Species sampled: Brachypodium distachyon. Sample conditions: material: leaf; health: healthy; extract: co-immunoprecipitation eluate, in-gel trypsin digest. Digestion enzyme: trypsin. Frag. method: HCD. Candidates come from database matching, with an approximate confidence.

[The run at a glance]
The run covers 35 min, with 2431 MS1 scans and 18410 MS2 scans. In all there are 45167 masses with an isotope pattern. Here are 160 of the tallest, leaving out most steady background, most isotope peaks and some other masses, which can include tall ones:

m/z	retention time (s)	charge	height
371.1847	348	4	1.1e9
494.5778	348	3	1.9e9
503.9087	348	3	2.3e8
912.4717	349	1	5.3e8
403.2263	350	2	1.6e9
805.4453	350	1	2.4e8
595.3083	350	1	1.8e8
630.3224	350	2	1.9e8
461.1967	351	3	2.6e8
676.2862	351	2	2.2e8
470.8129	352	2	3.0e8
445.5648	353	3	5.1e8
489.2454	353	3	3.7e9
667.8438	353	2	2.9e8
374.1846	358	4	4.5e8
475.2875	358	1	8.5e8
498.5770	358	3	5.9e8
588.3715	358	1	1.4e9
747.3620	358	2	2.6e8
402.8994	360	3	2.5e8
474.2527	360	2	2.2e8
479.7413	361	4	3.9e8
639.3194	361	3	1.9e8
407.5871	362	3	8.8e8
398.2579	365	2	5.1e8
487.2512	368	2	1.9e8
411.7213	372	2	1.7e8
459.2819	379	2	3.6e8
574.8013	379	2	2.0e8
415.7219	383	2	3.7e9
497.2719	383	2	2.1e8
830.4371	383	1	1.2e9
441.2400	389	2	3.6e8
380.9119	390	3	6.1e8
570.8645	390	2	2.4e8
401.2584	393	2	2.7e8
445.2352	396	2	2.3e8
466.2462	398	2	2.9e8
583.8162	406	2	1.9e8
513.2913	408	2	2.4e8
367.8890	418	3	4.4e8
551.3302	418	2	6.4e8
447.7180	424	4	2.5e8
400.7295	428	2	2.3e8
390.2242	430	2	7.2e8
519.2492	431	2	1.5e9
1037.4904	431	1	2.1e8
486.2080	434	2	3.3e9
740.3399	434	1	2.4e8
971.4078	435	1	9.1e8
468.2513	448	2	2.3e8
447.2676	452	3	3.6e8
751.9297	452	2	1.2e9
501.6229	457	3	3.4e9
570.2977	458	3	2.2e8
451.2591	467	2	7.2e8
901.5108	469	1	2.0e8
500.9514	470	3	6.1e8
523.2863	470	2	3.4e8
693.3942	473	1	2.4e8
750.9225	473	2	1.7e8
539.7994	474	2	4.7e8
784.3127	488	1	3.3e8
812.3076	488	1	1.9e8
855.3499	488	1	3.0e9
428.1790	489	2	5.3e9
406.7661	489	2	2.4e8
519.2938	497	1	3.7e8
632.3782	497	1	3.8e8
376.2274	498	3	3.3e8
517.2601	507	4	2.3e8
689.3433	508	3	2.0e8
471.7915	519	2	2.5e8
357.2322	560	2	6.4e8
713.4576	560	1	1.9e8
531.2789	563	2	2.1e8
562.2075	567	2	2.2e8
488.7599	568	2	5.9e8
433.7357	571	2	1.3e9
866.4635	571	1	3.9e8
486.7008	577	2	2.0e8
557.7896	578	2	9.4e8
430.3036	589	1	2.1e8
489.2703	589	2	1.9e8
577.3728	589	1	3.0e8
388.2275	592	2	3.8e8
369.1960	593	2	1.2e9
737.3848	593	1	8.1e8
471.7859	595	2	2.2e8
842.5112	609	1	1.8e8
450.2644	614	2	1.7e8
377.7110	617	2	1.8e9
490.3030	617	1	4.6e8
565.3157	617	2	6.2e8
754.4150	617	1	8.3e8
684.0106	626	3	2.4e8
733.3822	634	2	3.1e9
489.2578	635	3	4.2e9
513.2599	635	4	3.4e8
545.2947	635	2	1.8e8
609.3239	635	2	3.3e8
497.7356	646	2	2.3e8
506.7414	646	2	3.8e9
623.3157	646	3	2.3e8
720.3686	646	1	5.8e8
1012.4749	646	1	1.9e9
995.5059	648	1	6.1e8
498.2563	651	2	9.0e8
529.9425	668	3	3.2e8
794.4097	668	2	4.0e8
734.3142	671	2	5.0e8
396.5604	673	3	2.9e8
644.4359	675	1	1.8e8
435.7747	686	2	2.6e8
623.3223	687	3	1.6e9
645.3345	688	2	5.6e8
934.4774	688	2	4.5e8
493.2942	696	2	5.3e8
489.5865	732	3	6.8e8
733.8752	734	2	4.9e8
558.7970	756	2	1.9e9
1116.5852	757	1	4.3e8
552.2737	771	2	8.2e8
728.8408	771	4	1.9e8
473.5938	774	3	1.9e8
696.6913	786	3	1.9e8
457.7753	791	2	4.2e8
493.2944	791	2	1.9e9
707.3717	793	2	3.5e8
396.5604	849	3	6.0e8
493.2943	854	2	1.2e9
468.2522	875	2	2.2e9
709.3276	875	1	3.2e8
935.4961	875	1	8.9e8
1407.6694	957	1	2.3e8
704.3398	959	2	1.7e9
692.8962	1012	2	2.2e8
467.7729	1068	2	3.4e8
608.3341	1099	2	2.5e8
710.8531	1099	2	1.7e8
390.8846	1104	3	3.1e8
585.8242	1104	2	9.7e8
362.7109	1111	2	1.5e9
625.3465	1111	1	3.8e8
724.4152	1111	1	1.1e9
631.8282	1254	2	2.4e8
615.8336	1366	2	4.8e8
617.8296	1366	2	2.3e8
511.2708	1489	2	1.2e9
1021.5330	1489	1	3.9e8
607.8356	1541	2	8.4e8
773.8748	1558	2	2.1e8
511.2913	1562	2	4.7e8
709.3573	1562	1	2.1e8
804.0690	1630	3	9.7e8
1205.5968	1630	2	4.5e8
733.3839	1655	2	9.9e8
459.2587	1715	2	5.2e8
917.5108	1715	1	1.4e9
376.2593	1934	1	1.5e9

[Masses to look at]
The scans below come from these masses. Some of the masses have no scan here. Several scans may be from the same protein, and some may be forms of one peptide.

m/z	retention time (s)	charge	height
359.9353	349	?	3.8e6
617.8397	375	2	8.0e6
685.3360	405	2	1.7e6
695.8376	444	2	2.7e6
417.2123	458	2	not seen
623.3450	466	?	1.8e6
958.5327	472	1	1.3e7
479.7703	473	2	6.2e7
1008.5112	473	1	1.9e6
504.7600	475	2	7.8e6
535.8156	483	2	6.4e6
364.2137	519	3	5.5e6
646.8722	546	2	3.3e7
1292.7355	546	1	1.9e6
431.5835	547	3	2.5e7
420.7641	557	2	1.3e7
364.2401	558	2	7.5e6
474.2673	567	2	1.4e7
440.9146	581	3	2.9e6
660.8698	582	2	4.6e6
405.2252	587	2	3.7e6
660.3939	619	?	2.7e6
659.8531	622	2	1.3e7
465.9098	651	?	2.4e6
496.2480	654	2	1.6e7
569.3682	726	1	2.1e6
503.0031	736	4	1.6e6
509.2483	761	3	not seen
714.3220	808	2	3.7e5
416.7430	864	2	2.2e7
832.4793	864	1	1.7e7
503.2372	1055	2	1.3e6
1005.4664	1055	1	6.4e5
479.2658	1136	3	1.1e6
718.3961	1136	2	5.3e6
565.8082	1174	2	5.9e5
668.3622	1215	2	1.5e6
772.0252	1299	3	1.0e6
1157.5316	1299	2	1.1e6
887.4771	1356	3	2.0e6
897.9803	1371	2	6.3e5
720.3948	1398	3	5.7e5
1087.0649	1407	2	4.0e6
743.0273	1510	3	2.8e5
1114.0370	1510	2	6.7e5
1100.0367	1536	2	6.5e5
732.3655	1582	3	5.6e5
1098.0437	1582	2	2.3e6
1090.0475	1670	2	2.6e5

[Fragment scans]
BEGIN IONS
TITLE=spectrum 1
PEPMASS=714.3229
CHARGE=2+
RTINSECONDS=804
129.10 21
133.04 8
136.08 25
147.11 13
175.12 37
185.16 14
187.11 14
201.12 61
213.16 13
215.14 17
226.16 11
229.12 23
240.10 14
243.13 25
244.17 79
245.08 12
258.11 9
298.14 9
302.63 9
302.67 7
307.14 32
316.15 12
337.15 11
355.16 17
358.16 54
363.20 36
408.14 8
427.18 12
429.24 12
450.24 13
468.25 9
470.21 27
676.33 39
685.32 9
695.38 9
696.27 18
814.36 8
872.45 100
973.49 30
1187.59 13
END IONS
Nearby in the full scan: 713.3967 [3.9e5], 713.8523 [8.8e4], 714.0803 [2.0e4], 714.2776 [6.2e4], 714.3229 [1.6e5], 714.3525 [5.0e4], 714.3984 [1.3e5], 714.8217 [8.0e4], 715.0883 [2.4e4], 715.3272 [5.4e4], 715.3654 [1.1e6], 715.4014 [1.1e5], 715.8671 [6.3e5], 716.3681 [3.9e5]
Peaks accounted for: {"129.10": "y(1)-H2O", "136.08": "imm Y", "147.11": "y(1)", "201.12": "a(2)", "226.16": "y(2)-H2O", "229.12": "b(2)", "244.17": "y(2)", "358.16": "b(3)", "685.32": "y(5)", "814.36": "y(6)"}
Ranking:
1. DLEQQEYYDPK - 99%

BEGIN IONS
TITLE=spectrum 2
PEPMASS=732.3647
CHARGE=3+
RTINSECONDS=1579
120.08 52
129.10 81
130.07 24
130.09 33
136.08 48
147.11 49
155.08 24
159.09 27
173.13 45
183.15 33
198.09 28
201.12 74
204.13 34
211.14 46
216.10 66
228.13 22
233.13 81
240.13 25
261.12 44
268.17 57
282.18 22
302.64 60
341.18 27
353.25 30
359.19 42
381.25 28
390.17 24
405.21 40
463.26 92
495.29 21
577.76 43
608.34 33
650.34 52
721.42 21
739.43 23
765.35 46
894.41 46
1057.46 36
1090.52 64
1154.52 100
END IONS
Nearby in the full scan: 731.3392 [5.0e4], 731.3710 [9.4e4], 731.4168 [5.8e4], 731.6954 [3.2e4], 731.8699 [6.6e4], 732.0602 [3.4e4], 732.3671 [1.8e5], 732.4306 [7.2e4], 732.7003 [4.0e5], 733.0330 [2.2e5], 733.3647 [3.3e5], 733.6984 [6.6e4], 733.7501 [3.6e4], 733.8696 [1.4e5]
Peaks accounted for: {"129.10": "y(1)-H2O", "130.09": "y(1)-NH3", "136.08": "imm Y", "147.11": "y(1)", "155.08": "internal PG", "159.09": "imm W", "173.13": "a(2)", "198.09": "internal NT-H2O", "201.12": "b(2)", "216.10": "internal NT", "228.13": "internal IN", "233.13": "internal PY-CO", "240.13": "b(3)-H2O", "261.12": "internal PY", "268.17": "internal PGL", "341.18": "b(4)-H2O", "359.19": "b(4)", "381.25": "internal PGLI", "390.17": "internal PYE", "495.29": "internal PGLIN", "577.76": "y(9) 2+", "608.34": "b(7)-H2O", "650.34": "y(5)", "721.42": "b(8)-H2O", "739.43": "b(8)", "765.35": "y(6)", "894.41": "y(7)", "1057.46": "y(8)", "1090.52": "y(9)-CH4SO", "1154.52": "y(9)"}
Ranking:
1. LSGTPGLINTSPYEDGWM(ox)IK - 90%

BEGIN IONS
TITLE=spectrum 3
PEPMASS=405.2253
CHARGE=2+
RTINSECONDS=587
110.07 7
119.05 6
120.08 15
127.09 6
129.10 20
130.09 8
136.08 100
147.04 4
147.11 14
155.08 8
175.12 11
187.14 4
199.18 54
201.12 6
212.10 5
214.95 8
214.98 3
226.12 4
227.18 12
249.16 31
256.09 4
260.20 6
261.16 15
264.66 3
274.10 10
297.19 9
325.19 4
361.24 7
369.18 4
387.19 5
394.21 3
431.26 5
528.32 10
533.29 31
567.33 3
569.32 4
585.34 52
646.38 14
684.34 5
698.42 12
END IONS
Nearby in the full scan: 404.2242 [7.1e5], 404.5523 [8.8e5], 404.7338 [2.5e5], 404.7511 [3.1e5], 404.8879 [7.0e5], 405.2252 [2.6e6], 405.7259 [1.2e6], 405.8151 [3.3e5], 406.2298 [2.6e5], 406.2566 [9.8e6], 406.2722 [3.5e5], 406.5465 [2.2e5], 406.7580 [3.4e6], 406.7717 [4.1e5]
Peaks accounted for: {"129.10": "y(1)-H2O", "130.09": "y(1)-NH3", "136.08": "imm Y", "147.11": "y(1)", "249.16": "a(2)", "256.09": "internal GDT-H2O", "260.20": "y(2)", "274.10": "internal GDT", "361.24": "y(3)", "387.19": "internal LGDT", "533.29": "y(5)", "646.38": "y(6)"}
Ranking:
1. YLGDTLK - 90%

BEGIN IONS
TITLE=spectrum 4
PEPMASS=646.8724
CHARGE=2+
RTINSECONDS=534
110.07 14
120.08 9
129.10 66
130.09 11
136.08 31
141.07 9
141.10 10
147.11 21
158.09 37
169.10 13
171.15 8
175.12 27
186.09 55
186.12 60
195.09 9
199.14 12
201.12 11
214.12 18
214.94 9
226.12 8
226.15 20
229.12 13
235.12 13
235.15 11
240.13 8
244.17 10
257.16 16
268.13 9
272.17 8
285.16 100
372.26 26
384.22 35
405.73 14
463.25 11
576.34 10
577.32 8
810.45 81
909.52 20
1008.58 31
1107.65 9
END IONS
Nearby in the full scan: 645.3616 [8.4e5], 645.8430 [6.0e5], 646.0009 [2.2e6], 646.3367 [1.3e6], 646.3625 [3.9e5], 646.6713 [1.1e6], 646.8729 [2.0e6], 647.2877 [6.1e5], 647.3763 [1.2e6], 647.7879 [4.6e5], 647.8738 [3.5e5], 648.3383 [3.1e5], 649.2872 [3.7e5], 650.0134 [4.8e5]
Peaks accounted for: {"110.07": "imm H", "129.10": "y(1)-H2O", "130.09": "y(1)-NH3", "147.11": "y(1)", "158.09": "a(2)", "171.15": "internal VV-CO", "186.09": "b(2)", "199.14": "internal VV", "235.12": "internal PH", "257.16": "a(3)", "268.13": "b(3)-NH3", "285.16": "b(3)", "384.22": "b(4)", "405.73": "y(8) 2+", "463.25": "y(5)", "576.34": "y(6)", "810.45": "y(8)", "909.52": "y(9)", "1008.58": "y(10)", "1107.65": "y(11)"}
Ranking:
1. NAVVVPHIASASK - 99%

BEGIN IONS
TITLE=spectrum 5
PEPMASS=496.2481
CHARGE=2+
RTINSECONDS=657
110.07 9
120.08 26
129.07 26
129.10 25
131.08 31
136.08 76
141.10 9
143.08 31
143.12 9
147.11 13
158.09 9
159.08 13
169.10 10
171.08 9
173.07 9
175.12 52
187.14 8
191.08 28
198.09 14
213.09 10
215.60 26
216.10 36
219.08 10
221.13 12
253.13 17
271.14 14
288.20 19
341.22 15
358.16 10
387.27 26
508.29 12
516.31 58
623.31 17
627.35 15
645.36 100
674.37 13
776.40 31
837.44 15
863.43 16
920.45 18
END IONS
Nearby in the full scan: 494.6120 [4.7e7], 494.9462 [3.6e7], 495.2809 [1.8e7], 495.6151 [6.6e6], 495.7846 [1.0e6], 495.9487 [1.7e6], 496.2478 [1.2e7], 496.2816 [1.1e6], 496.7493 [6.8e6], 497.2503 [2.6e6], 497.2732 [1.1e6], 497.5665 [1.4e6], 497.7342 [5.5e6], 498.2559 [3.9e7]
Peaks accounted for: {"129.07": "b(2)", "158.09": "y(1)-NH3", "175.12": "y(1)", "191.08": "internal SM-CO", "198.09": "b(3)-H2O", "216.10": "b(3)", "219.08": "internal SM", "288.20": "y(2)", "358.16": "internal EEV", "387.27": "y(3)", "516.31": "y(4)", "627.35": "y(5)-H2O", "645.36": "y(5)", "776.40": "y(6)", "863.43": "y(7)", "920.45": "y(8)"}
Ranking:
1. AGSMEEVLR - 99%

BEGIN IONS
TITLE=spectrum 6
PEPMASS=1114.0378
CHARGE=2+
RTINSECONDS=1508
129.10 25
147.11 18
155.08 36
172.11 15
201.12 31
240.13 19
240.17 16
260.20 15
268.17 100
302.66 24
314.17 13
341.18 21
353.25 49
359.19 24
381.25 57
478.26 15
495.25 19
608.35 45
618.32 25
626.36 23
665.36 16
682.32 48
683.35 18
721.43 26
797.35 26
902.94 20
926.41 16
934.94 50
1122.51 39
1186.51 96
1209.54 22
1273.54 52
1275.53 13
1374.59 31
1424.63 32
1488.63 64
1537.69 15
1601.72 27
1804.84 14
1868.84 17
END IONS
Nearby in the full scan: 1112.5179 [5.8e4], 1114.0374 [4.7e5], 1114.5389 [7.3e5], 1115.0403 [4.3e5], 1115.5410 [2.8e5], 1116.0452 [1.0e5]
Compared with scan 2, the neutral mass is about 31.99 Da heavier. Shared peaks include that scan's b(2), b(4) and y(1). Moved by the same mass: that scan's y(5) to 682.32, y(6) to 797.35, y(9) to 1186.51.
Peaks accounted for: {"129.10": "y(1)-H2O", "147.11": "y(1)", "155.08": "internal PG", "201.12": "b(2)", "240.13": "b(3)-H2O", "260.20": "y(2)", "268.17": "internal PGL", "341.18": "b(4)-H2O", "359.19": "b(4)", "381.25": "internal PGLI", "495.25": "b(6)-H2O", "608.35": "b(7)-H2O", "618.32": "y(5)-CH4SO", "626.36": "b(7)", "682.32": "y(5)", "721.43": "b(8)-H2O", "797.35": "y(6)", "902.94": "y(16)-CH4SO 2+", "934.94": "y(16) 2+", "1122.51": "y(9)-CH4SO", "1186.51": "y(9)", "1209.54": "y(10)-CH4SO", "1273.54": "y(10)", "1374.59": "y(11)", "1424.63": "y(12)-CH4SO", "1488.63": "y(12)", "1601.72": "y(13)"}
Ranking:
1. LSGTPGLINTSPYEDGW(diox)M(ox)IK - 85%

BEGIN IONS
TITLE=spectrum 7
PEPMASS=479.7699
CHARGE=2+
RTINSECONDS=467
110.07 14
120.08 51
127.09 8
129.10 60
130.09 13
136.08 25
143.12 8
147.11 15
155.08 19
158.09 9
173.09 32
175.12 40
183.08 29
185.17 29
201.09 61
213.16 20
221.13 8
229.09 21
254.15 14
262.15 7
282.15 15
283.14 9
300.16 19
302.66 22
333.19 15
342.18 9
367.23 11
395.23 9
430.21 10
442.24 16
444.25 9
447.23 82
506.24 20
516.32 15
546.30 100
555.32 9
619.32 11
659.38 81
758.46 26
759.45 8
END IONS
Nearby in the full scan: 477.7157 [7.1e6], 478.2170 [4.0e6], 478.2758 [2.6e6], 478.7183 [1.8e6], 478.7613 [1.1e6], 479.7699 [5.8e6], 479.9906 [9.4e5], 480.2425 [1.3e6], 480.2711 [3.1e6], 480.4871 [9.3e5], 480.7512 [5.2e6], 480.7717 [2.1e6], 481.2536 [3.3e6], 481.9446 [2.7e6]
Peaks accounted for: {"158.09": "y(1)-NH3", "173.09": "a(2)", "175.12": "y(1)", "183.08": "b(2)-H2O", "185.17": "internal VL-CO", "201.09": "b(2)", "213.16": "internal VL", "262.15": "y(2)", "282.15": "b(3)-H2O", "300.16": "b(3)", "333.19": "y(3)", "395.23": "b(4)-H2O", "430.21": "y(4)-NH3", "447.23": "y(4)", "546.30": "y(5)", "659.38": "y(6)", "758.46": "y(7)"}
Ranking:
1. EAVLVNASR - 99%

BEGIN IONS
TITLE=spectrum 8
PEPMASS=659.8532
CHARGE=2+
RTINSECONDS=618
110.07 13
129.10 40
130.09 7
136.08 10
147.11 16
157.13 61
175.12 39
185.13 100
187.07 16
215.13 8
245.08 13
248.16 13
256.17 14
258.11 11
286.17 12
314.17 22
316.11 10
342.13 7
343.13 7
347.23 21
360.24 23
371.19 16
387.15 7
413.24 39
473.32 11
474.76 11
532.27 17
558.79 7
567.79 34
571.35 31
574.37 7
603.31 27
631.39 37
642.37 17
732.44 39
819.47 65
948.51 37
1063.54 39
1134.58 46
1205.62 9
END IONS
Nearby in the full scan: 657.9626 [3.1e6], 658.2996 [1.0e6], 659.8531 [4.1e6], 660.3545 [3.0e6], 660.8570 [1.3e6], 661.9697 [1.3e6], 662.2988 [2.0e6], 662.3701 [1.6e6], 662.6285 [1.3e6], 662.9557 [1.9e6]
Peaks accounted for: {"129.10": "y(1)-H2O", "130.09": "y(1)-NH3", "147.11": "y(1)", "157.13": "a(2)", "185.13": "b(2)", "187.07": "internal AD", "248.16": "y(2)", "256.17": "b(3)", "258.11": "internal AAD", "371.19": "b(4)", "474.76": "y(9) 2+", "532.27": "y(10) 2+", "558.79": "y(11)-H2O 2+", "567.79": "y(11) 2+", "603.31": "y(12) 2+", "948.51": "y(9)", "1063.54": "y(10)", "1134.58": "y(11)", "1205.62": "y(12)"}
Ranking:
1. LAADNSVSVVDTK - 70%

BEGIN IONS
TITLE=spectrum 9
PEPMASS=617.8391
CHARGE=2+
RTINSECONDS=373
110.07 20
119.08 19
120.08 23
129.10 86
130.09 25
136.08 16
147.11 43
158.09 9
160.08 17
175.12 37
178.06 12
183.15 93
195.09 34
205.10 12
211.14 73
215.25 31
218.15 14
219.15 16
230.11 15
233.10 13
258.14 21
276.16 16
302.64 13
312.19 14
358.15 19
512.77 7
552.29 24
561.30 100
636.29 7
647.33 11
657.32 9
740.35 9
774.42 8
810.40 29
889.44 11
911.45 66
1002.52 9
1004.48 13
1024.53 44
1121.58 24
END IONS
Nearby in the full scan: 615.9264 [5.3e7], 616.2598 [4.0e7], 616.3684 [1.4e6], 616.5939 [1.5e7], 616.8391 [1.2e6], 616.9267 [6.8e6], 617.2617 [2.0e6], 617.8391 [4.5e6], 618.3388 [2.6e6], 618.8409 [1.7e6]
Peaks accounted for: {"129.10": "y(1)-H2O", "130.09": "y(1)-NH3", "136.08": "imm Y", "147.11": "y(1)", "183.15": "a(2)", "211.14": "b(2)", "258.14": "y(2)-H2O", "276.16": "y(2)", "312.19": "internal PLT", "512.77": "y(8) 2+", "552.29": "y(9)-H2O 2+", "561.30": "y(9) 2+", "810.40": "y(6)", "911.45": "y(7)", "1024.53": "y(8)", "1121.58": "y(9)"}
Ranking:
1. IPLTYNKEEK - 99%

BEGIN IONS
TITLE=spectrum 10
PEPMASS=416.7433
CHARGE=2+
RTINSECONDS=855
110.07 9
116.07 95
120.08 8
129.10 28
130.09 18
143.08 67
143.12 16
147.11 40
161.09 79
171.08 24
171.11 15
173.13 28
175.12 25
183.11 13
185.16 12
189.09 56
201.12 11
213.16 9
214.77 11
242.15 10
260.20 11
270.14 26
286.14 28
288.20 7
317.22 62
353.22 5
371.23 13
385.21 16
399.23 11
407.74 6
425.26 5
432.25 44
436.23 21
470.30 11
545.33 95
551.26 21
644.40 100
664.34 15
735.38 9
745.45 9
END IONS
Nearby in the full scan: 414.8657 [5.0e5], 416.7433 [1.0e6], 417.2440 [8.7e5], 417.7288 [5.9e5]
Peaks accounted for: {"129.10": "y(1)-H2O", "130.09": "y(1)-NH3", "143.12": "internal GL-CO", "147.11": "y(1)", "161.09": "a(2)", "171.08": "b(2)-H2O", "171.11": "internal GL", "173.13": "internal TV-CO", "183.11": "internal TV-H2O", "185.16": "internal VL-CO", "189.09": "b(2)", "201.12": "internal TV", "213.16": "internal VL", "260.20": "y(2)", "270.14": "b(3)-H2O", "286.14": "internal LDG", "317.22": "y(3)", "385.21": "internal VLDG", "407.74": "p-H2O 2+", "432.25": "y(4)", "545.33": "y(5)", "644.40": "y(6)", "745.45": "y(7)"}
Ranking:
1. STVLDGLK - 99%

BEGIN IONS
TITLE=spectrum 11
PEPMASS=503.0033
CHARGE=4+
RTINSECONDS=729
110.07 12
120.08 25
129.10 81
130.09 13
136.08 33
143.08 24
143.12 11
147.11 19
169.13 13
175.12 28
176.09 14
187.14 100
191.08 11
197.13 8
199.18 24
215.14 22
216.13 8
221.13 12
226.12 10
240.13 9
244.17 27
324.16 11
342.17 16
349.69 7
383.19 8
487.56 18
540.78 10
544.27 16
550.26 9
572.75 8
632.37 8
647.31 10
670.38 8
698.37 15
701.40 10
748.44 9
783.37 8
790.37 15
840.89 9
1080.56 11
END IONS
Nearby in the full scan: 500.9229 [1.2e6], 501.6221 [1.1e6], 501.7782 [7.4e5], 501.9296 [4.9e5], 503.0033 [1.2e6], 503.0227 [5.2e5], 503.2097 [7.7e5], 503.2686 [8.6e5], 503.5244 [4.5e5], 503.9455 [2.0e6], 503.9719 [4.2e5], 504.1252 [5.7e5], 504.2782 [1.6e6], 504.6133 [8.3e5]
Peaks accounted for: {"129.10": "y(1)-H2O", "130.09": "y(1)-NH3", "147.11": "y(1)", "199.18": "a(2)", "324.16": "y(5)-H2O 2+", "647.31": "y(5)-H2O", "783.37": "y(12) 2+", "840.89": "y(13) 2+"}
Ranking:
1. LLTDNDC(cam)RLEIC(cam)TEKK picked at isotope +1 - 55%

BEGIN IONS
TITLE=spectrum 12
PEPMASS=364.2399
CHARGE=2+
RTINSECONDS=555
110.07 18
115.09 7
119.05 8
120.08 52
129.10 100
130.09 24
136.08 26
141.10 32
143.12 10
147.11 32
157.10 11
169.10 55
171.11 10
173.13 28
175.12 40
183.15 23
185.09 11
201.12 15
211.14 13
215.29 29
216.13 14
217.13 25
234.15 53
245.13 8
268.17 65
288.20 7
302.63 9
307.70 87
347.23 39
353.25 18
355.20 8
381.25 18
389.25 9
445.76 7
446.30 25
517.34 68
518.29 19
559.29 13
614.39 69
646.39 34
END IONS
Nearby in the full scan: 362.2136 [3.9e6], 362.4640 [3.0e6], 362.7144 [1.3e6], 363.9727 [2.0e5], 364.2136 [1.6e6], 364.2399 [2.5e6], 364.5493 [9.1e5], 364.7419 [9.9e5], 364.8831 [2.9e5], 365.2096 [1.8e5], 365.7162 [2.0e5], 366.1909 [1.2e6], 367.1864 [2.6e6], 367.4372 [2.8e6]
Peaks accounted for: {"129.10": "y(1)-H2O", "130.09": "y(1)-NH3", "141.10": "internal PA-CO", "143.12": "internal AV-CO", "147.11": "y(1)", "169.10": "internal PA", "171.11": "internal AV", "173.13": "internal IS-CO", "183.15": "a(2)", "201.12": "internal IS", "211.14": "b(2)", "216.13": "y(2)-H2O", "234.15": "y(2)", "268.17": "internal PAV", "307.70": "y(6) 2+", "347.23": "y(3)", "353.25": "a(4)", "381.25": "b(4)", "446.30": "y(4)", "517.34": "y(5)", "614.39": "y(6)"}
Ranking:
1. LPAVISK - 98%

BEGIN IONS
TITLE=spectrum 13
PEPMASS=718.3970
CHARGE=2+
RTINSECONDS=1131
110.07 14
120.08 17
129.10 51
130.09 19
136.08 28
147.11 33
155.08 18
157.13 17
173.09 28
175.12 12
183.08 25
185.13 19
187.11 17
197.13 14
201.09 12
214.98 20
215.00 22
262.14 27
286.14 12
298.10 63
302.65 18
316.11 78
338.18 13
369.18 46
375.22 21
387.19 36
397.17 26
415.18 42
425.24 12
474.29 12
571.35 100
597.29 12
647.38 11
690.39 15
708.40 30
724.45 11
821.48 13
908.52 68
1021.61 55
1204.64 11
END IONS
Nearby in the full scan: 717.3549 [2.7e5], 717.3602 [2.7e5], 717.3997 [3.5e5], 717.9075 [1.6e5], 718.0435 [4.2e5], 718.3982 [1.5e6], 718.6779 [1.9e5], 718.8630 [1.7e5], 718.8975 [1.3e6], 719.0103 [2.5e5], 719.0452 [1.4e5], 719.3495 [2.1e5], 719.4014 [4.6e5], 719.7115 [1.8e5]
Peaks accounted for: {"110.07": "imm H", "129.10": "y(1)-H2O", "130.09": "y(1)-NH3", "147.11": "y(1)", "173.09": "a(2)", "183.08": "b(2)-H2O", "197.13": "internal PV", "201.09": "b(2)", "262.14": "y(2)", "286.14": "internal ADV", "298.10": "b(3)-H2O", "316.11": "b(3)", "338.18": "internal SLH", "375.22": "y(3)", "387.19": "a(4)", "397.17": "b(4)-H2O", "415.18": "b(4)", "425.24": "internal PVLD", "474.29": "y(4)", "571.35": "y(5)", "597.29": "b(6)-H2O", "690.39": "y(6)-H2O", "708.40": "y(6)", "821.48": "y(7)", "908.52": "y(8)", "1021.61": "y(9)"}
Ranking:
1. EADVISLHPVLDK - 99%

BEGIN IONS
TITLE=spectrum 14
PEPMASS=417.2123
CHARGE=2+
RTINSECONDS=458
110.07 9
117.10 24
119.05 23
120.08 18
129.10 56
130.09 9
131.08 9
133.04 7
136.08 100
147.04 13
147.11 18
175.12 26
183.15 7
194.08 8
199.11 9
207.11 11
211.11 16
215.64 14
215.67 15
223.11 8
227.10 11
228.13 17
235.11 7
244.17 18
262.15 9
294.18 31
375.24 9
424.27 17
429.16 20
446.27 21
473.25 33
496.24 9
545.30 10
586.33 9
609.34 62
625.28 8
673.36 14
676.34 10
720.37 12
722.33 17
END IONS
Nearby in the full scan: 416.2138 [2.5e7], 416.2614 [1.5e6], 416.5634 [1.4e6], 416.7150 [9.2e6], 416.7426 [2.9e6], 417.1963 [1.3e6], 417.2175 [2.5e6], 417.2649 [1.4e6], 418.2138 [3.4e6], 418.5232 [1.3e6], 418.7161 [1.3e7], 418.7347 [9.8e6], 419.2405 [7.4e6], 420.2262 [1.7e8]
Peaks accounted for: none made
Ranking: unassigned

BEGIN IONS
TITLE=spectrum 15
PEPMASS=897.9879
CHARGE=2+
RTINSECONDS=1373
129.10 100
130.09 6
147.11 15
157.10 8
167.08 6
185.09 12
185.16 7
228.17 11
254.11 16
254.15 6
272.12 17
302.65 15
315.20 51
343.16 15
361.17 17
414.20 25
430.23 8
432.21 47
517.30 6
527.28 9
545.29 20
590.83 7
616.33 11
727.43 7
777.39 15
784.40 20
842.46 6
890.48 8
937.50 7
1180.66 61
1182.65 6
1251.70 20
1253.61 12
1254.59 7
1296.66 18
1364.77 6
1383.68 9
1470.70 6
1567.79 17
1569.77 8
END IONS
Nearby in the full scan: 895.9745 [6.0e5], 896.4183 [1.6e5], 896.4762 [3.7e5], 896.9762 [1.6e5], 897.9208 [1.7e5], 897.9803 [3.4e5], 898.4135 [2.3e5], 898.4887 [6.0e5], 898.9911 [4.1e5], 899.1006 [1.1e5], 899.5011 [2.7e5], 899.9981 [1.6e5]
Peaks accounted for: {"129.10": "y(1)-H2O", "130.09": "y(1)-NH3", "147.11": "y(1)", "228.17": "b(2)", "254.11": "internal PSS-H2O", "272.12": "internal PSS", "315.20": "y(3)", "430.23": "y(4)", "727.43": "y(7)", "784.40": "y(15) 2+", "842.46": "y(8)", "1296.66": "y(12)", "1383.68": "y(13)", "1567.79": "y(15)"}
Ranking:
1. VKPSSPS(fo)ELDALLDPAK - 60%
2. VKPSS(fo)PSELDALLDPAK - 20%
3. VKPS(fo)SPSELDALLDPAK - 5%
These differ only in where the modification sits.

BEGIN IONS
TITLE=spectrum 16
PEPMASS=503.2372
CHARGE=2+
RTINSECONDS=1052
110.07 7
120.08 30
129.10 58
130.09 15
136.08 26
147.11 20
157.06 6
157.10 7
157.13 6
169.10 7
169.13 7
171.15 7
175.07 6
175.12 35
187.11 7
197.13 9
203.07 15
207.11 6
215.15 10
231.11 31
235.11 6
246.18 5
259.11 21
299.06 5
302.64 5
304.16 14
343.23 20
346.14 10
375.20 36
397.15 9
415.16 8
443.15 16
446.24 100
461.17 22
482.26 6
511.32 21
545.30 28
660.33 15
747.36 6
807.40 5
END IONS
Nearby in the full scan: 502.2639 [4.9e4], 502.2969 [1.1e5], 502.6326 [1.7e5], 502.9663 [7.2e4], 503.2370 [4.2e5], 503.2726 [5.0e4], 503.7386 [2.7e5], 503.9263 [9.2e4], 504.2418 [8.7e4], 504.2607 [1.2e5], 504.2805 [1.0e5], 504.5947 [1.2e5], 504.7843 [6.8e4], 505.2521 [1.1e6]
Peaks accounted for: {"120.08": "imm F", "175.07": "internal SD-CO", "175.12": "y(1)", "203.07": "internal SD", "207.11": "internal FS-CO", "231.11": "a(2)", "235.11": "internal FS", "259.11": "b(2)", "304.16": "y(2)", "346.14": "b(3)", "375.20": "y(3)", "443.15": "b(4)-H2O", "446.24": "y(4)", "461.17": "b(4)", "545.30": "y(5)", "660.33": "y(6)", "747.36": "y(7)"}
Ranking:
1. (pyro)-QFSDVAAER - 99%

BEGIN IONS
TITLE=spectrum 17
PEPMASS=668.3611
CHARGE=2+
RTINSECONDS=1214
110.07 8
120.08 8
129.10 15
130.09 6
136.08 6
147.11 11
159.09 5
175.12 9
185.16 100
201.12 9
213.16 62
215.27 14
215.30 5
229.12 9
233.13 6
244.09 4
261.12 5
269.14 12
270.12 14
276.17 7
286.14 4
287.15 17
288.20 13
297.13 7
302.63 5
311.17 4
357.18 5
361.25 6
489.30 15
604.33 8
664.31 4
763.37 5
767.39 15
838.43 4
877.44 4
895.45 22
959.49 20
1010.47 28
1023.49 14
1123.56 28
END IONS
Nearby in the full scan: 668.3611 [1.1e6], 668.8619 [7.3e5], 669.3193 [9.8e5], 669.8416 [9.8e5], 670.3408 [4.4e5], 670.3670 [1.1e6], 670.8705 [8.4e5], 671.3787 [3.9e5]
Peaks accounted for: {"129.10": "y(1)-H2O", "130.09": "y(1)-NH3", "136.08": "imm Y", "147.11": "y(1)", "185.16": "a(2)", "201.12": "internal LD-CO", "213.16": "b(2)", "229.12": "internal LD", "244.09": "internal DGA", "286.14": "internal LDG", "357.18": "internal LDGA", "361.25": "y(3)", "489.30": "y(5)", "604.33": "y(6)", "767.39": "y(7)", "838.43": "y(8)", "877.44": "y(9)-H2O", "895.45": "y(9)", "1010.47": "y(10)", "1123.56": "y(11)"}
Ranking:
1. LVLDGAYDGATLK - 99%

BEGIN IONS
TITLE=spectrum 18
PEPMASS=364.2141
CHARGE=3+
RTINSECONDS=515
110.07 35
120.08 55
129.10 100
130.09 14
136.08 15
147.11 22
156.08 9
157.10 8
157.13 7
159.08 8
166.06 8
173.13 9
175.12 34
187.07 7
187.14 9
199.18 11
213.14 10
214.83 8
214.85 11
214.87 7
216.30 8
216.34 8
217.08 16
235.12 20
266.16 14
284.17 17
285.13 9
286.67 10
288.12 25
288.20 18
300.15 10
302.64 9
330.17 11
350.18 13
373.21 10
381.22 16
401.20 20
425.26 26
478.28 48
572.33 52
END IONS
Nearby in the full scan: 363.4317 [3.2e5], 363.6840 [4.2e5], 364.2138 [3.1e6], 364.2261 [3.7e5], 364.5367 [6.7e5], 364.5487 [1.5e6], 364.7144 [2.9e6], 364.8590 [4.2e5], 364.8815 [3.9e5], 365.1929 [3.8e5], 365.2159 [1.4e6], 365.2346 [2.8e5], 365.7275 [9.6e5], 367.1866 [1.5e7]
Peaks accounted for: {"110.07": "imm H", "129.10": "y(1)-H2O", "130.09": "y(1)-NH3", "147.11": "y(1)", "187.14": "a(2)", "266.16": "y(2)-H2O", "284.17": "y(2)", "288.12": "internal TDA", "300.15": "internal DAL", "330.17": "b(3)", "373.21": "a(4)", "381.22": "y(3)", "401.20": "b(4)", "478.28": "y(4)"}
Ranking:
1. LTDALVPPHK - 99%

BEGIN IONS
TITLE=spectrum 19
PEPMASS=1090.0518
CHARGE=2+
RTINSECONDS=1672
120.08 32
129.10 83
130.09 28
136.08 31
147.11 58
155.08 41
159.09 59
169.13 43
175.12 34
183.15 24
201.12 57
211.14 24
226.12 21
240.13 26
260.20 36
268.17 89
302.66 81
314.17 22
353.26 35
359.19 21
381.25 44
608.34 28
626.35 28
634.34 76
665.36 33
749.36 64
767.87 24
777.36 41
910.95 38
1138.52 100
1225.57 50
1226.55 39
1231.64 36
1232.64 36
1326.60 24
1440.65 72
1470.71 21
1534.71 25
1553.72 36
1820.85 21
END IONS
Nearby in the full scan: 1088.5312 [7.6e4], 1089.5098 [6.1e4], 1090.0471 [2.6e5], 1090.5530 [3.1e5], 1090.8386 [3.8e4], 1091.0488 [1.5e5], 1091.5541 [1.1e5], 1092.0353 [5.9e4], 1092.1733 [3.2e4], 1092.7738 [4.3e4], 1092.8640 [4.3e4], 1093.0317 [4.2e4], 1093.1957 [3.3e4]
Against scan 2, this peptide measures about 15.98 Da lighter. Shared peaks include scan 2's b(2), b(4) and y(1). Moved by the same mass: scan 2's y(5) to 634.34, y(6) to 749.36, y(9) to 1138.52.
Peaks accounted for: {"129.10": "y(1)-H2O", "130.09": "y(1)-NH3", "136.08": "imm Y", "147.11": "y(1)", "155.08": "internal PG", "159.09": "imm W", "201.12": "b(2)", "240.13": "b(3)-H2O", "260.20": "y(2)", "268.17": "internal PGL", "359.19": "b(4)", "381.25": "internal PGLI", "608.34": "b(7)-H2O", "626.35": "b(7)", "634.34": "y(5)", "749.36": "y(6)", "910.95": "y(16) 2+", "1138.52": "y(9)", "1326.60": "y(11)", "1440.65": "y(12)", "1553.72": "y(13)"}
Ranking:
1. LSGTPGLINTSPYEDGWMIK - 90%

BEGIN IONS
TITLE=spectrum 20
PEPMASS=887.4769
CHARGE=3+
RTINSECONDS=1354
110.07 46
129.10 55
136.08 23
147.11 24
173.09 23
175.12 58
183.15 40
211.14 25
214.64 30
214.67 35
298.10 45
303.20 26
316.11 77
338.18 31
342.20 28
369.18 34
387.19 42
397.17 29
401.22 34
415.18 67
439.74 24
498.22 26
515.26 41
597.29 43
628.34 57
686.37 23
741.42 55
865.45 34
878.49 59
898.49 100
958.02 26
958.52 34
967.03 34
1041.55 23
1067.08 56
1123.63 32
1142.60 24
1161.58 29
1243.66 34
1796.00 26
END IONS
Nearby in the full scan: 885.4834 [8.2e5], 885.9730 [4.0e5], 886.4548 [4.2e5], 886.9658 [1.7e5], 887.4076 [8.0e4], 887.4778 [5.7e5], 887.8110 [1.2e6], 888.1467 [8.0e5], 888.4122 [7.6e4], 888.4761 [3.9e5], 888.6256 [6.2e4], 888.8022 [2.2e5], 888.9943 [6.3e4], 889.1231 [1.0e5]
Relative to scan 13, this peptide measures about 1224.63 Da heavier. Shared peaks include scan 13's b(3) and b(4). Moved by the same mass: that scan's y(5) to 1796.00 (y(15) here).
Peaks accounted for: {"110.07": "imm H", "136.08": "imm Y", "173.09": "a(2)", "175.12": "y(1)", "298.10": "b(3)-H2O", "316.11": "b(3)", "338.18": "internal SLH", "387.19": "a(4)", "397.17": "b(4)-H2O", "401.22": "y(3)", "415.18": "b(4)", "439.74": "y(7) 2+", "515.26": "y(4)", "597.29": "b(6)-H2O", "628.34": "y(5)", "686.37": "y(11) 2+", "741.42": "y(6)", "865.45": "b(8)", "878.49": "y(7)", "898.49": "y(15) 2+", "958.02": "y(16)-H2O 2+", "958.52": "y(16)-NH3 2+", "967.03": "y(16) 2+", "1041.55": "y(8)", "1067.08": "y(18) 2+", "1123.63": "y(19) 2+", "1142.60": "y(9)", "1243.66": "y(10)", "1796.00": "y(15)"}
Ranking:
1. EADVISLHPVLDKTTYHLINPER - 99%

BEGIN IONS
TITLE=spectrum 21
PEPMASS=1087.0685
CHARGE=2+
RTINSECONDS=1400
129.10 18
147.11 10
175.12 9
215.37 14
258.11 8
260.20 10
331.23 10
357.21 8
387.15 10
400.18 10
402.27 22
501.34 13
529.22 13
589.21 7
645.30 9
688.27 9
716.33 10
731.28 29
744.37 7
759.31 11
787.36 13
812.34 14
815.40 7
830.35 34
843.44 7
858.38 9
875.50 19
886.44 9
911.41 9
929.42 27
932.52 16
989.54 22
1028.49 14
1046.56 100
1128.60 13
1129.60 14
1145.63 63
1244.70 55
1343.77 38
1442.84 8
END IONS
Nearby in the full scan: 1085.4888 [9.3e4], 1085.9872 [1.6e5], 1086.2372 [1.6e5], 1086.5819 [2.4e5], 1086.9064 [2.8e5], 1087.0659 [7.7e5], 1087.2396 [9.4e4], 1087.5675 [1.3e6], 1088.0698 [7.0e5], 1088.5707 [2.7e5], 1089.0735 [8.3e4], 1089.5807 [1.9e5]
Peaks accounted for: none made
Ranking: unassigned

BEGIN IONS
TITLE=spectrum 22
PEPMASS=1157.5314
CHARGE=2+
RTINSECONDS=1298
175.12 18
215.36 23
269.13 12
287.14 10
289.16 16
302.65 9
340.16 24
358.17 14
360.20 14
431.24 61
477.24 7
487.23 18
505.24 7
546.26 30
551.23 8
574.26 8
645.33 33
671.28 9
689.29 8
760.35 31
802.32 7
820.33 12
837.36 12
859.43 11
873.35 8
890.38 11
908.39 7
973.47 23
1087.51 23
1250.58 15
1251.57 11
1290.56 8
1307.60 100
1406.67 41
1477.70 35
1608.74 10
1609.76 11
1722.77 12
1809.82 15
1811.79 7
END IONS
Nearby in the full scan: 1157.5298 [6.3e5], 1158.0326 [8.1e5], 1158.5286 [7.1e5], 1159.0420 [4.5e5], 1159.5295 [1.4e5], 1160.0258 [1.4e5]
Peaks accounted for: {"175.12": "y(1)", "269.13": "b(4)-H2O", "287.14": "b(4)", "289.16": "y(2)", "340.16": "b(5)-H2O", "358.17": "b(5)", "360.20": "y(3)", "431.24": "y(4)", "477.24": "a(6)", "487.23": "b(6)-H2O", "505.24": "b(6)", "546.26": "y(5)", "574.26": "b(7)-H2O", "645.33": "y(6)", "689.29": "b(8)-NH3", "760.35": "y(7)", "820.33": "b(9)-NH3", "837.36": "b(9)", "859.43": "y(8)", "890.38": "b(10)-H2O", "908.39": "b(10)", "973.47": "y(9)", "1087.51": "y(10)", "1250.58": "y(11)", "1290.56": "y(12)-NH3", "1307.60": "y(12)", "1406.67": "y(13)", "1477.70": "y(14)", "1608.74": "y(15)", "1609.76": "y(15) isotope", "1809.82": "y(17)"}
Ranking:
1. AGGTAFSNMAVGYNNVDVDAANR - 99%

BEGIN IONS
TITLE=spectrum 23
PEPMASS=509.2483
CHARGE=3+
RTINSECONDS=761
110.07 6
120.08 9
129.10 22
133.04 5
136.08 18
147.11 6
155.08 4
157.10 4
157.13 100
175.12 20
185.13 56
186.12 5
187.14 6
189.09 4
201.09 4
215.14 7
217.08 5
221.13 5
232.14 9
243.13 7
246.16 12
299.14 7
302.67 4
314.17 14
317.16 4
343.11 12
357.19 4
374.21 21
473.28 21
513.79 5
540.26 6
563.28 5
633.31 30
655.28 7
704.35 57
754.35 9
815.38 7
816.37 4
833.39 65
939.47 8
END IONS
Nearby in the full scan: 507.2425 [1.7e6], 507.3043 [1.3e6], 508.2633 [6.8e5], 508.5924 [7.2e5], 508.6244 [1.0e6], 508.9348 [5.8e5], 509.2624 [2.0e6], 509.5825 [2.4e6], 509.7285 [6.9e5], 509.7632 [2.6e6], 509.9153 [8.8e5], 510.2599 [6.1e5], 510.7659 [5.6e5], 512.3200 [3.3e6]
Peaks accounted for: {"129.10": "a(2)", "136.08": "imm Y", "157.10": "b(2)", "175.12": "y(1)", "540.26": "y(4)", "655.28": "y(5)", "754.35": "y(6)", "939.47": "y(8)"}
Ranking:
1. VGTDDVGKVDMAYR - 90%

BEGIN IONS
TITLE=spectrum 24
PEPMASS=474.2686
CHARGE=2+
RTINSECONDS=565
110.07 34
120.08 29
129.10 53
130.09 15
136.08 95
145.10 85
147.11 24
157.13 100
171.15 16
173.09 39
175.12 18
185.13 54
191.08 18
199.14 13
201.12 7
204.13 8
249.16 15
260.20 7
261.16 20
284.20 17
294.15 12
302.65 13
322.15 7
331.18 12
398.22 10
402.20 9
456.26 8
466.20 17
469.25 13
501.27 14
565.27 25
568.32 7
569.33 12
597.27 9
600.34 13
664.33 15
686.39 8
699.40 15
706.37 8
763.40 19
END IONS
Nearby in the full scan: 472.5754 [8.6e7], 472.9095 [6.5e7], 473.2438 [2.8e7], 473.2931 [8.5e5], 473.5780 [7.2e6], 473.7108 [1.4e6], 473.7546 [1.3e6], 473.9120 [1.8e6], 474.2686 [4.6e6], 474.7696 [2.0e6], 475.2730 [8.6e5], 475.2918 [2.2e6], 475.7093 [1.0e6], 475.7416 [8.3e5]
Peaks accounted for: {"129.10": "y(1)-H2O", "130.09": "y(1)-NH3", "147.11": "y(1)", "157.13": "a(2)", "185.13": "b(2)", "284.20": "b(3)", "294.15": "y(2)", "402.20": "y(4)-CH4SO", "466.20": "y(4)", "501.27": "y(5)-CH4SO", "565.27": "y(5)", "600.34": "y(6)-CH4SO", "664.33": "y(6)", "699.40": "y(7)-CH4SO", "763.40": "y(7)"}
Ranking:
1. AIVVVGDM(ox)K - 99%

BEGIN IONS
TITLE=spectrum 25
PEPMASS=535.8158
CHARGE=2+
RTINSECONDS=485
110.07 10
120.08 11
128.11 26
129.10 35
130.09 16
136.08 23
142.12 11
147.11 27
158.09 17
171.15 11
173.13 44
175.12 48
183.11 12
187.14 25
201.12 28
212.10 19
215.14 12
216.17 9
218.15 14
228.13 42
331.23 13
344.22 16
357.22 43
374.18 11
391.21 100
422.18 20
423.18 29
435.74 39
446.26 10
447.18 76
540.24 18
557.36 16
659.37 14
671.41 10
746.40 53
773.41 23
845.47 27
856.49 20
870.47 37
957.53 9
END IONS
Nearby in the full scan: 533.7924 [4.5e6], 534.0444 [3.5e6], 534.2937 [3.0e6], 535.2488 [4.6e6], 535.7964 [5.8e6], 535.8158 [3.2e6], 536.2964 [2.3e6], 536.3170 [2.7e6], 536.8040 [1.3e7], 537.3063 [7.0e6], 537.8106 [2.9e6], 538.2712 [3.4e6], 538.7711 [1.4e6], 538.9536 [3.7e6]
Peaks accounted for: {"129.10": "y(1)-H2O", "130.09": "y(1)-NH3", "147.11": "y(1)", "187.14": "a(2)", "215.14": "b(2)", "344.22": "y(3)-NH3", "557.36": "y(5)", "671.41": "y(6)", "856.49": "y(8)", "957.53": "y(9)"}
Ranking:
1. LTGQNPVLTK - 90%
Probable second peptide in the scan: VTPNNVDIAK/2 at m/z 535.80, with b(2) 201.12, y(2) 218.15, y(3) 331.23, y(4) 446.26, y(6) 659.37, y(7) 773.41, y(8) 870.47

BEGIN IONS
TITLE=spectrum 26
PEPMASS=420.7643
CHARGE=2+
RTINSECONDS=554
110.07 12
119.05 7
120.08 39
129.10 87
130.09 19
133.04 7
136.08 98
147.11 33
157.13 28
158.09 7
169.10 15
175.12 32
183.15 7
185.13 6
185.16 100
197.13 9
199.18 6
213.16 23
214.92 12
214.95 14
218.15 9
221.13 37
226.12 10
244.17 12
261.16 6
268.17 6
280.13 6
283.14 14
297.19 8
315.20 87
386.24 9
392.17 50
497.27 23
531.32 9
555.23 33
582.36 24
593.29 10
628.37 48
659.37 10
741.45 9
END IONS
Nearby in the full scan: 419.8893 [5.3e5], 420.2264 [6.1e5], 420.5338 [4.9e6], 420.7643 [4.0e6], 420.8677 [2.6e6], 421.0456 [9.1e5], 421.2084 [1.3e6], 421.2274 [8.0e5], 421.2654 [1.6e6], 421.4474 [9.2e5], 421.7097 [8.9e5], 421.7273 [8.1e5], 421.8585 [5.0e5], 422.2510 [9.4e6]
Peaks accounted for: {"129.10": "y(1)-H2O", "130.09": "y(1)-NH3", "147.11": "y(1)", "185.16": "a(2)", "213.16": "b(2)", "218.15": "y(2)", "386.24": "y(4)", "497.27": "y(5)-H2O", "628.37": "y(6)"}
Ranking:
1. IVLEPAAK - 65%

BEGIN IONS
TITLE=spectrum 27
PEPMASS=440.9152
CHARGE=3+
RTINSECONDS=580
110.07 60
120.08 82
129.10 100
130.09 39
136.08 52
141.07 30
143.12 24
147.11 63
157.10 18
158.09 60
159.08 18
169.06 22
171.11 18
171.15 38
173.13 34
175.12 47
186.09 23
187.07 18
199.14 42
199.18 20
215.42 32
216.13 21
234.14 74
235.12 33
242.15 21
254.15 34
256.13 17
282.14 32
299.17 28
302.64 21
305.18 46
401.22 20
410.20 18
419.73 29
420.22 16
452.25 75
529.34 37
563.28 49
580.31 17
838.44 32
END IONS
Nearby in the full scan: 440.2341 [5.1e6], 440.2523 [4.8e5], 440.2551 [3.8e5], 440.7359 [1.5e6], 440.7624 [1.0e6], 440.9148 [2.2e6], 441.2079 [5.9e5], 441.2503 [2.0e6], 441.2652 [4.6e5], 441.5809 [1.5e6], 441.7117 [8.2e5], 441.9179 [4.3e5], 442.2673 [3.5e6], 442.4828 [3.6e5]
Peaks accounted for: {"110.07": "imm H", "129.10": "y(1)-H2O", "130.09": "y(1)-NH3", "147.11": "y(1)", "158.09": "a(2)", "169.06": "b(2)-NH3", "186.09": "b(2)", "216.13": "y(2)-H2O", "234.14": "y(2)", "305.18": "y(3)", "419.73": "y(8) 2+", "838.44": "y(8)"}
Ranking:
1. NAVVVPHIAS(fo)ASK - 35%

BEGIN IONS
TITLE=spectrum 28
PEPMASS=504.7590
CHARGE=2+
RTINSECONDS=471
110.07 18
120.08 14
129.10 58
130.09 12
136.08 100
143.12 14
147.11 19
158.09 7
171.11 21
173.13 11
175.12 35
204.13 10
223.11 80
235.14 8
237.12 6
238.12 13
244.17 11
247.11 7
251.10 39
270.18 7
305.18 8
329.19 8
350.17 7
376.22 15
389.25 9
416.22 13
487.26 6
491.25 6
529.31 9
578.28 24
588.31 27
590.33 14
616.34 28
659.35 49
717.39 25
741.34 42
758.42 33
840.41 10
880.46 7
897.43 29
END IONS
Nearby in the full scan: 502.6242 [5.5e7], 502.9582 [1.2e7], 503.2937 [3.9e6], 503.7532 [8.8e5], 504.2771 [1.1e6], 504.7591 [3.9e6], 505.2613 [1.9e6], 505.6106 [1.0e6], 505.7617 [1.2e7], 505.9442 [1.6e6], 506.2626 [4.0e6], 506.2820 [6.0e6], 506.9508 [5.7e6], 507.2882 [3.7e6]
Peaks accounted for: {"136.08": "imm Y", "158.09": "y(1)-NH3", "175.12": "y(1)", "329.19": "y(3)", "416.22": "y(4)", "529.31": "y(5)", "616.34": "y(6)", "717.39": "y(7)", "880.46": "y(8)"}
Ranking:
1. GAYTSISGPR - 99%

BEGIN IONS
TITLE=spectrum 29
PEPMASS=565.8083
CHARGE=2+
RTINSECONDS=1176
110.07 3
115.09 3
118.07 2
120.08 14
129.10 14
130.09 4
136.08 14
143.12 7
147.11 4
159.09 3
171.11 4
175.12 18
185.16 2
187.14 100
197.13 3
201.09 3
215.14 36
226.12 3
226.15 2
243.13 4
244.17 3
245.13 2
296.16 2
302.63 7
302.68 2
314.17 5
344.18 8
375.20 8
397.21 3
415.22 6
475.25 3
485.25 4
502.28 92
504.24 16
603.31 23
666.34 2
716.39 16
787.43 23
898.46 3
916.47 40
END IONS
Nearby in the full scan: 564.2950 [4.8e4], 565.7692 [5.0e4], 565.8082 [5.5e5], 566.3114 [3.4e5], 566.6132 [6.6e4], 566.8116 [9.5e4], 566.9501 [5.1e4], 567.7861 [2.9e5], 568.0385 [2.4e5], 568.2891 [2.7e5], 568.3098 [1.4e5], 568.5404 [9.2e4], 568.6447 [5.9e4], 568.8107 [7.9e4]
Peaks accounted for: {"175.12": "y(1)", "187.14": "a(2)", "197.13": "b(2)-H2O", "201.09": "internal EA", "215.14": "b(2)", "243.13": "internal LE", "296.16": "internal LEA-H2O", "314.17": "internal LEA", "344.18": "b(3)", "375.20": "y(3)", "397.21": "b(4)-H2O", "415.22": "b(4)", "504.24": "y(4)", "603.31": "y(5)", "716.39": "y(6)", "787.43": "y(7)", "898.46": "y(8)-H2O", "916.47": "y(8)"}
Ranking:
1. TLEALVEAER - 99%

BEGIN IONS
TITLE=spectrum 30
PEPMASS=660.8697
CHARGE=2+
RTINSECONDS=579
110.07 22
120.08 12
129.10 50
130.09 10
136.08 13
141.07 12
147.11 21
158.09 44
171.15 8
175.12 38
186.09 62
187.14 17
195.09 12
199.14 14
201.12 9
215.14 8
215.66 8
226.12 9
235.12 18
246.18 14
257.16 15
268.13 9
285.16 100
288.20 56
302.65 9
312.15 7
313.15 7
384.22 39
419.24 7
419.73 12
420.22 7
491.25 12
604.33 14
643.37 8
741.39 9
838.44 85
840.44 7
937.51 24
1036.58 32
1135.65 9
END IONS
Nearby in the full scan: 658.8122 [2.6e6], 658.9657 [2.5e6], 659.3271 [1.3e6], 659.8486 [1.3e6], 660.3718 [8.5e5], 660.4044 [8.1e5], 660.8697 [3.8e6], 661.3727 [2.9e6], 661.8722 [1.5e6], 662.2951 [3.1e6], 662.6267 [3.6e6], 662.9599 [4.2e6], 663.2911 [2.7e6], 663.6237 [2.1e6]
Peaks accounted for: {"110.07": "imm H", "129.10": "y(1)-H2O", "130.09": "y(1)-NH3", "147.11": "y(1)", "158.09": "a(2)", "171.15": "internal VV-CO", "186.09": "b(2)", "199.14": "internal VV", "235.12": "internal PH", "257.16": "a(3)", "268.13": "b(3)-NH3", "285.16": "b(3)", "384.22": "b(4)", "419.24": "internal PHIA", "419.73": "y(8) 2+", "491.25": "y(5)", "604.33": "y(6)", "741.39": "y(7)", "838.44": "y(8)", "937.51": "y(9)", "1036.58": "y(10)", "1135.65": "y(11)"}
Ranking:
1. NAVVVPHIASAS(fo)K - 45%
2. NAVVVPHIAS(fo)ASK - 40%
These differ only in where the modification sits.

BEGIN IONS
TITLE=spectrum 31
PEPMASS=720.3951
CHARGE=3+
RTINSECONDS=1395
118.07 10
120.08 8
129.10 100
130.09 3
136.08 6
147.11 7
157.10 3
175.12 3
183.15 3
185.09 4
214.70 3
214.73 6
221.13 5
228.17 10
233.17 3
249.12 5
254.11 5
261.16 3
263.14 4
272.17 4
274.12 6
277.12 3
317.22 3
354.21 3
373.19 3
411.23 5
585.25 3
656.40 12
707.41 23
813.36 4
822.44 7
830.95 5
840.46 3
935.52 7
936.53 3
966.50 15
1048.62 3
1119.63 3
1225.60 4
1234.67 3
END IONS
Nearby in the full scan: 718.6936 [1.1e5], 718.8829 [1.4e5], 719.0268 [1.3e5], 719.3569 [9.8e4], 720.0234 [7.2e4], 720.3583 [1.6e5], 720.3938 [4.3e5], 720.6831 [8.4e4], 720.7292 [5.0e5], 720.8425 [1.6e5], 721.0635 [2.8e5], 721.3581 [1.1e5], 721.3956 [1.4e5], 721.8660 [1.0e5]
Peaks accounted for: {"129.10": "y(1)-H2O", "130.09": "y(1)-NH3", "136.08": "imm Y", "147.11": "y(1)", "228.17": "b(2)", "261.16": "y(4)-H2O 2+", "354.21": "y(6) 2+", "411.23": "y(3)", "585.25": "internal PSSPSE", "707.41": "y(6)", "822.44": "y(7)", "830.95": "y(15) 2+", "935.52": "y(8)", "966.50": "y(18) 2+", "1119.63": "y(10)", "1234.67": "y(11)"}
Ranking:
1. VKPSSPSELDALLDPAKYTK - 99%

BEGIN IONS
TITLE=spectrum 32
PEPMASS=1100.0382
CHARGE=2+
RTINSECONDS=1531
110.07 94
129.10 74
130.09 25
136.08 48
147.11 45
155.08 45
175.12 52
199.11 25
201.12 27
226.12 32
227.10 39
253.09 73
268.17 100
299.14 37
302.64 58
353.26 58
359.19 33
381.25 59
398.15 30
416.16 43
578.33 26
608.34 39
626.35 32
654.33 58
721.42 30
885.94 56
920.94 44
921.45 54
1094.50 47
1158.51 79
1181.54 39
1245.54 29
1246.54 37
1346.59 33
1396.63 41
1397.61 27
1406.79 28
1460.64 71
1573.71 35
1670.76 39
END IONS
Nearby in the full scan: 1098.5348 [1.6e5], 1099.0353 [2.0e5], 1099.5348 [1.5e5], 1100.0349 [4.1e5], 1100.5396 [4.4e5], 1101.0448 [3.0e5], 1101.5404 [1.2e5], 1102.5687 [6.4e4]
Peaks accounted for: {"129.10": "y(1)-H2O", "130.09": "y(1)-NH3", "136.08": "imm Y", "147.11": "y(1)", "201.12": "b(2)", "268.17": "internal PGL", "359.19": "b(4)", "381.25": "internal PGLI", "608.34": "b(7)-H2O", "626.35": "b(7)", "654.33": "y(5)", "721.42": "b(8)-H2O", "920.94": "y(16) 2+", "921.45": "y(16) 2+ isotope", "1158.51": "y(9)", "1181.54": "y(10)-CH4SO", "1245.54": "y(10)", "1246.54": "y(10) isotope", "1346.59": "y(11)", "1396.63": "y(12)-CH4SO", "1460.64": "y(12)", "1573.71": "y(13)"}
Ranking:
1. LSGTPGLINTSPYEDGW(kyn)M(ox)IK - 40%

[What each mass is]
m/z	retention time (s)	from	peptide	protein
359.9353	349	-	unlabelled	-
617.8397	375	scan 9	IPLTYNKEEK	Dual specificity protein phosphatase 4 (I1HAQ8)
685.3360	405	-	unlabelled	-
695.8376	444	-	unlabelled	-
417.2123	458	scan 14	unlabelled	-
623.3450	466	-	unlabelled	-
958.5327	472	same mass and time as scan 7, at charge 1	EAVLVNASR	glycerate dehydrogenase (A0A0Q3J335)
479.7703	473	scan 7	EAVLVNASR	glycerate dehydrogenase (A0A0Q3J335)
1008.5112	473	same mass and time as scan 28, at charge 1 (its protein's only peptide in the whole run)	GAYTSISGPR	Coatomer subunit delta (I1I6K9) (rests on one peptide)
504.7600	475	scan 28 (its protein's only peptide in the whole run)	GAYTSISGPR	Coatomer subunit delta (I1I6K9) (rests on one peptide)
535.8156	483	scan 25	LTGQNPVLTK	Dual specificity protein phosphatase 4 (I1HAQ8)
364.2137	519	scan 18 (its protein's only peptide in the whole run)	LTDALVPPHK	Gamma interferon inducible lysosomal thiol reductase (A0A0Q3HHS3) (rests on one peptide)
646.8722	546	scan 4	NAVVVPHIASASK	glycerate dehydrogenase (A0A0Q3J335)
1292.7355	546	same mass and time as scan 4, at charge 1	NAVVVPHIASASK	glycerate dehydrogenase (A0A0Q3J335)
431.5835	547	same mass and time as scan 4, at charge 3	NAVVVPHIASASK	glycerate dehydrogenase (A0A0Q3J335)
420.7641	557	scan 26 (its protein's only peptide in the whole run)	IVLEPAAK (uncertain)	cytokinin dehydrogenase (A0A2K2CVY3), if the peptide is right (rests on one peptide)
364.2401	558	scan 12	LPAVISK	Dual specificity protein phosphatase 4 (I1HAQ8)
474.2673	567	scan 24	AIVVVGDM(ox)K	Small ribosomal subunit protein uS5c (I1HD01)
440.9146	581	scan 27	NAVVVPHIAS(fo)ASK (only a guess)	glycerate dehydrogenase (A0A0Q3J335), if the peptide is right
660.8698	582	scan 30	NAVVVPHIASAS(fo)K (site uncertain)	glycerate dehydrogenase (A0A0Q3J335)
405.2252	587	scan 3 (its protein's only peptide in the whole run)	YLGDTLK	Inosine-5'-monophosphate dehydrogenase (I1GMN6) (rests on one peptide)
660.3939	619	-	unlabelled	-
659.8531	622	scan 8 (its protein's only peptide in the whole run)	LAADNSVSVVDTK (uncertain)	DUF2921 domain-containing protein (A0A2K2DEA5), if the peptide is right (rests on one peptide)
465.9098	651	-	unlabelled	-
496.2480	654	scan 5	AGSMEEVLR	glycerate dehydrogenase (A0A0Q3J335)
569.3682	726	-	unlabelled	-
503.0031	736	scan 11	LLTDNDC(cam)RLEIC(cam)TEKK picked at isotope +1 (uncertain)	glycerate dehydrogenase (A0A0Q3J335), if the peptide is right
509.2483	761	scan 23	VGTDDVGKVDMAYR	Alanine--tRNA ligase (A0A0Q3FDV7)
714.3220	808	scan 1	DLEQQEYYDPK	STI1 domain-containing protein (I1IC17)
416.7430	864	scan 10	STVLDGLK	Glycine cleavage system H protein (I1I5A3)
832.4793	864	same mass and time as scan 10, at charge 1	STVLDGLK	Glycine cleavage system H protein (I1I5A3)
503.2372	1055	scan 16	(pyro)-QFSDVAAER	Small ribosomal subunit protein uS5c (I1HD01)
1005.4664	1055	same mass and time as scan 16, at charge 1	(pyro)-QFSDVAAER	Small ribosomal subunit protein uS5c (I1HD01)
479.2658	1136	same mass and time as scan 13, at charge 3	EADVISLHPVLDK	glycerate dehydrogenase (A0A0Q3J335)
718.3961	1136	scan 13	EADVISLHPVLDK	glycerate dehydrogenase (A0A0Q3J335)
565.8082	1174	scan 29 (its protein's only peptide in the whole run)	TLEALVEAER	1-aminocyclopropane-1-carboxylate oxidase (I1HLU0) (rests on one peptide)
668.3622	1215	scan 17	LVLDGAYDGATLK	PPIase cyclophilin-type domain-containing protein (I1GTD6)
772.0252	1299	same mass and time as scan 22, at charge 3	AGGTAFSNMAVGYNNVDVDAANR	glycerate dehydrogenase (A0A0Q3J335)
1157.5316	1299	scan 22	AGGTAFSNMAVGYNNVDVDAANR	glycerate dehydrogenase (A0A0Q3J335)
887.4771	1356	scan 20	EADVISLHPVLDKTTYHLINPER	glycerate dehydrogenase (A0A0Q3J335)
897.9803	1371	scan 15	VKPSSPS(fo)ELDALLDPAK (site uncertain)	Glycine cleavage system H protein (I1I5A3)
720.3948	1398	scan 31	VKPSSPSELDALLDPAKYTK	Glycine cleavage system H protein (I1I5A3)
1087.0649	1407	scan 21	unlabelled	-
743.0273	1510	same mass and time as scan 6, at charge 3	LSGTPGLINTSPYEDGW(diox)M(ox)IK	Glycine cleavage system H protein (I1I5A3)
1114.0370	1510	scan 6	LSGTPGLINTSPYEDGW(diox)M(ox)IK	Glycine cleavage system H protein (I1I5A3)
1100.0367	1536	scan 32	LSGTPGLINTSPYEDGW(kyn)M(ox)IK (only a guess)	Glycine cleavage system H protein (I1I5A3), if the peptide is right
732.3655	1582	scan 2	LSGTPGLINTSPYEDGWM(ox)IK	Glycine cleavage system H protein (I1I5A3)
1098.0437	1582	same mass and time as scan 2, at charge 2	LSGTPGLINTSPYEDGWM(ox)IK	Glycine cleavage system H protein (I1I5A3)
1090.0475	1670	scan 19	LSGTPGLINTSPYEDGWMIK	Glycine cleavage system H protein (I1I5A3)

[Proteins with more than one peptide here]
- Scans 2, 6, 10, 15, 19 and 31: 4 peptides of Glycine cleavage system H protein (LOC100824105, I1I5A3). These scans cover residues 35-42 and 117-156 of its 164 residues. Scan 32 may belong here too.
- Scans 4, 5, 7, 13, 20, 22 and 30: 6 peptides of glycerate dehydrogenase (BRADI_3g00330v3, A0A0Q3J335). These scans cover residues 85-107, 227-258, 265-273 and 314-326 of its 379 residues. Scans 11 and 27 may belong here too.
- Scans 9, 12 and 25: 3 peptides of Dual specificity protein phosphatase 4 (LOC100835154, I1HAQ8). These scans cover residues 166-172, 272-281 and 343-352 of its 368 residues.
- Scans 16 and 24: 2 peptides of Small ribosomal subunit protein uS5c (LOC100841719, I1HD01). These scans cover residues 192-200 and 307-315 of its 324 residues.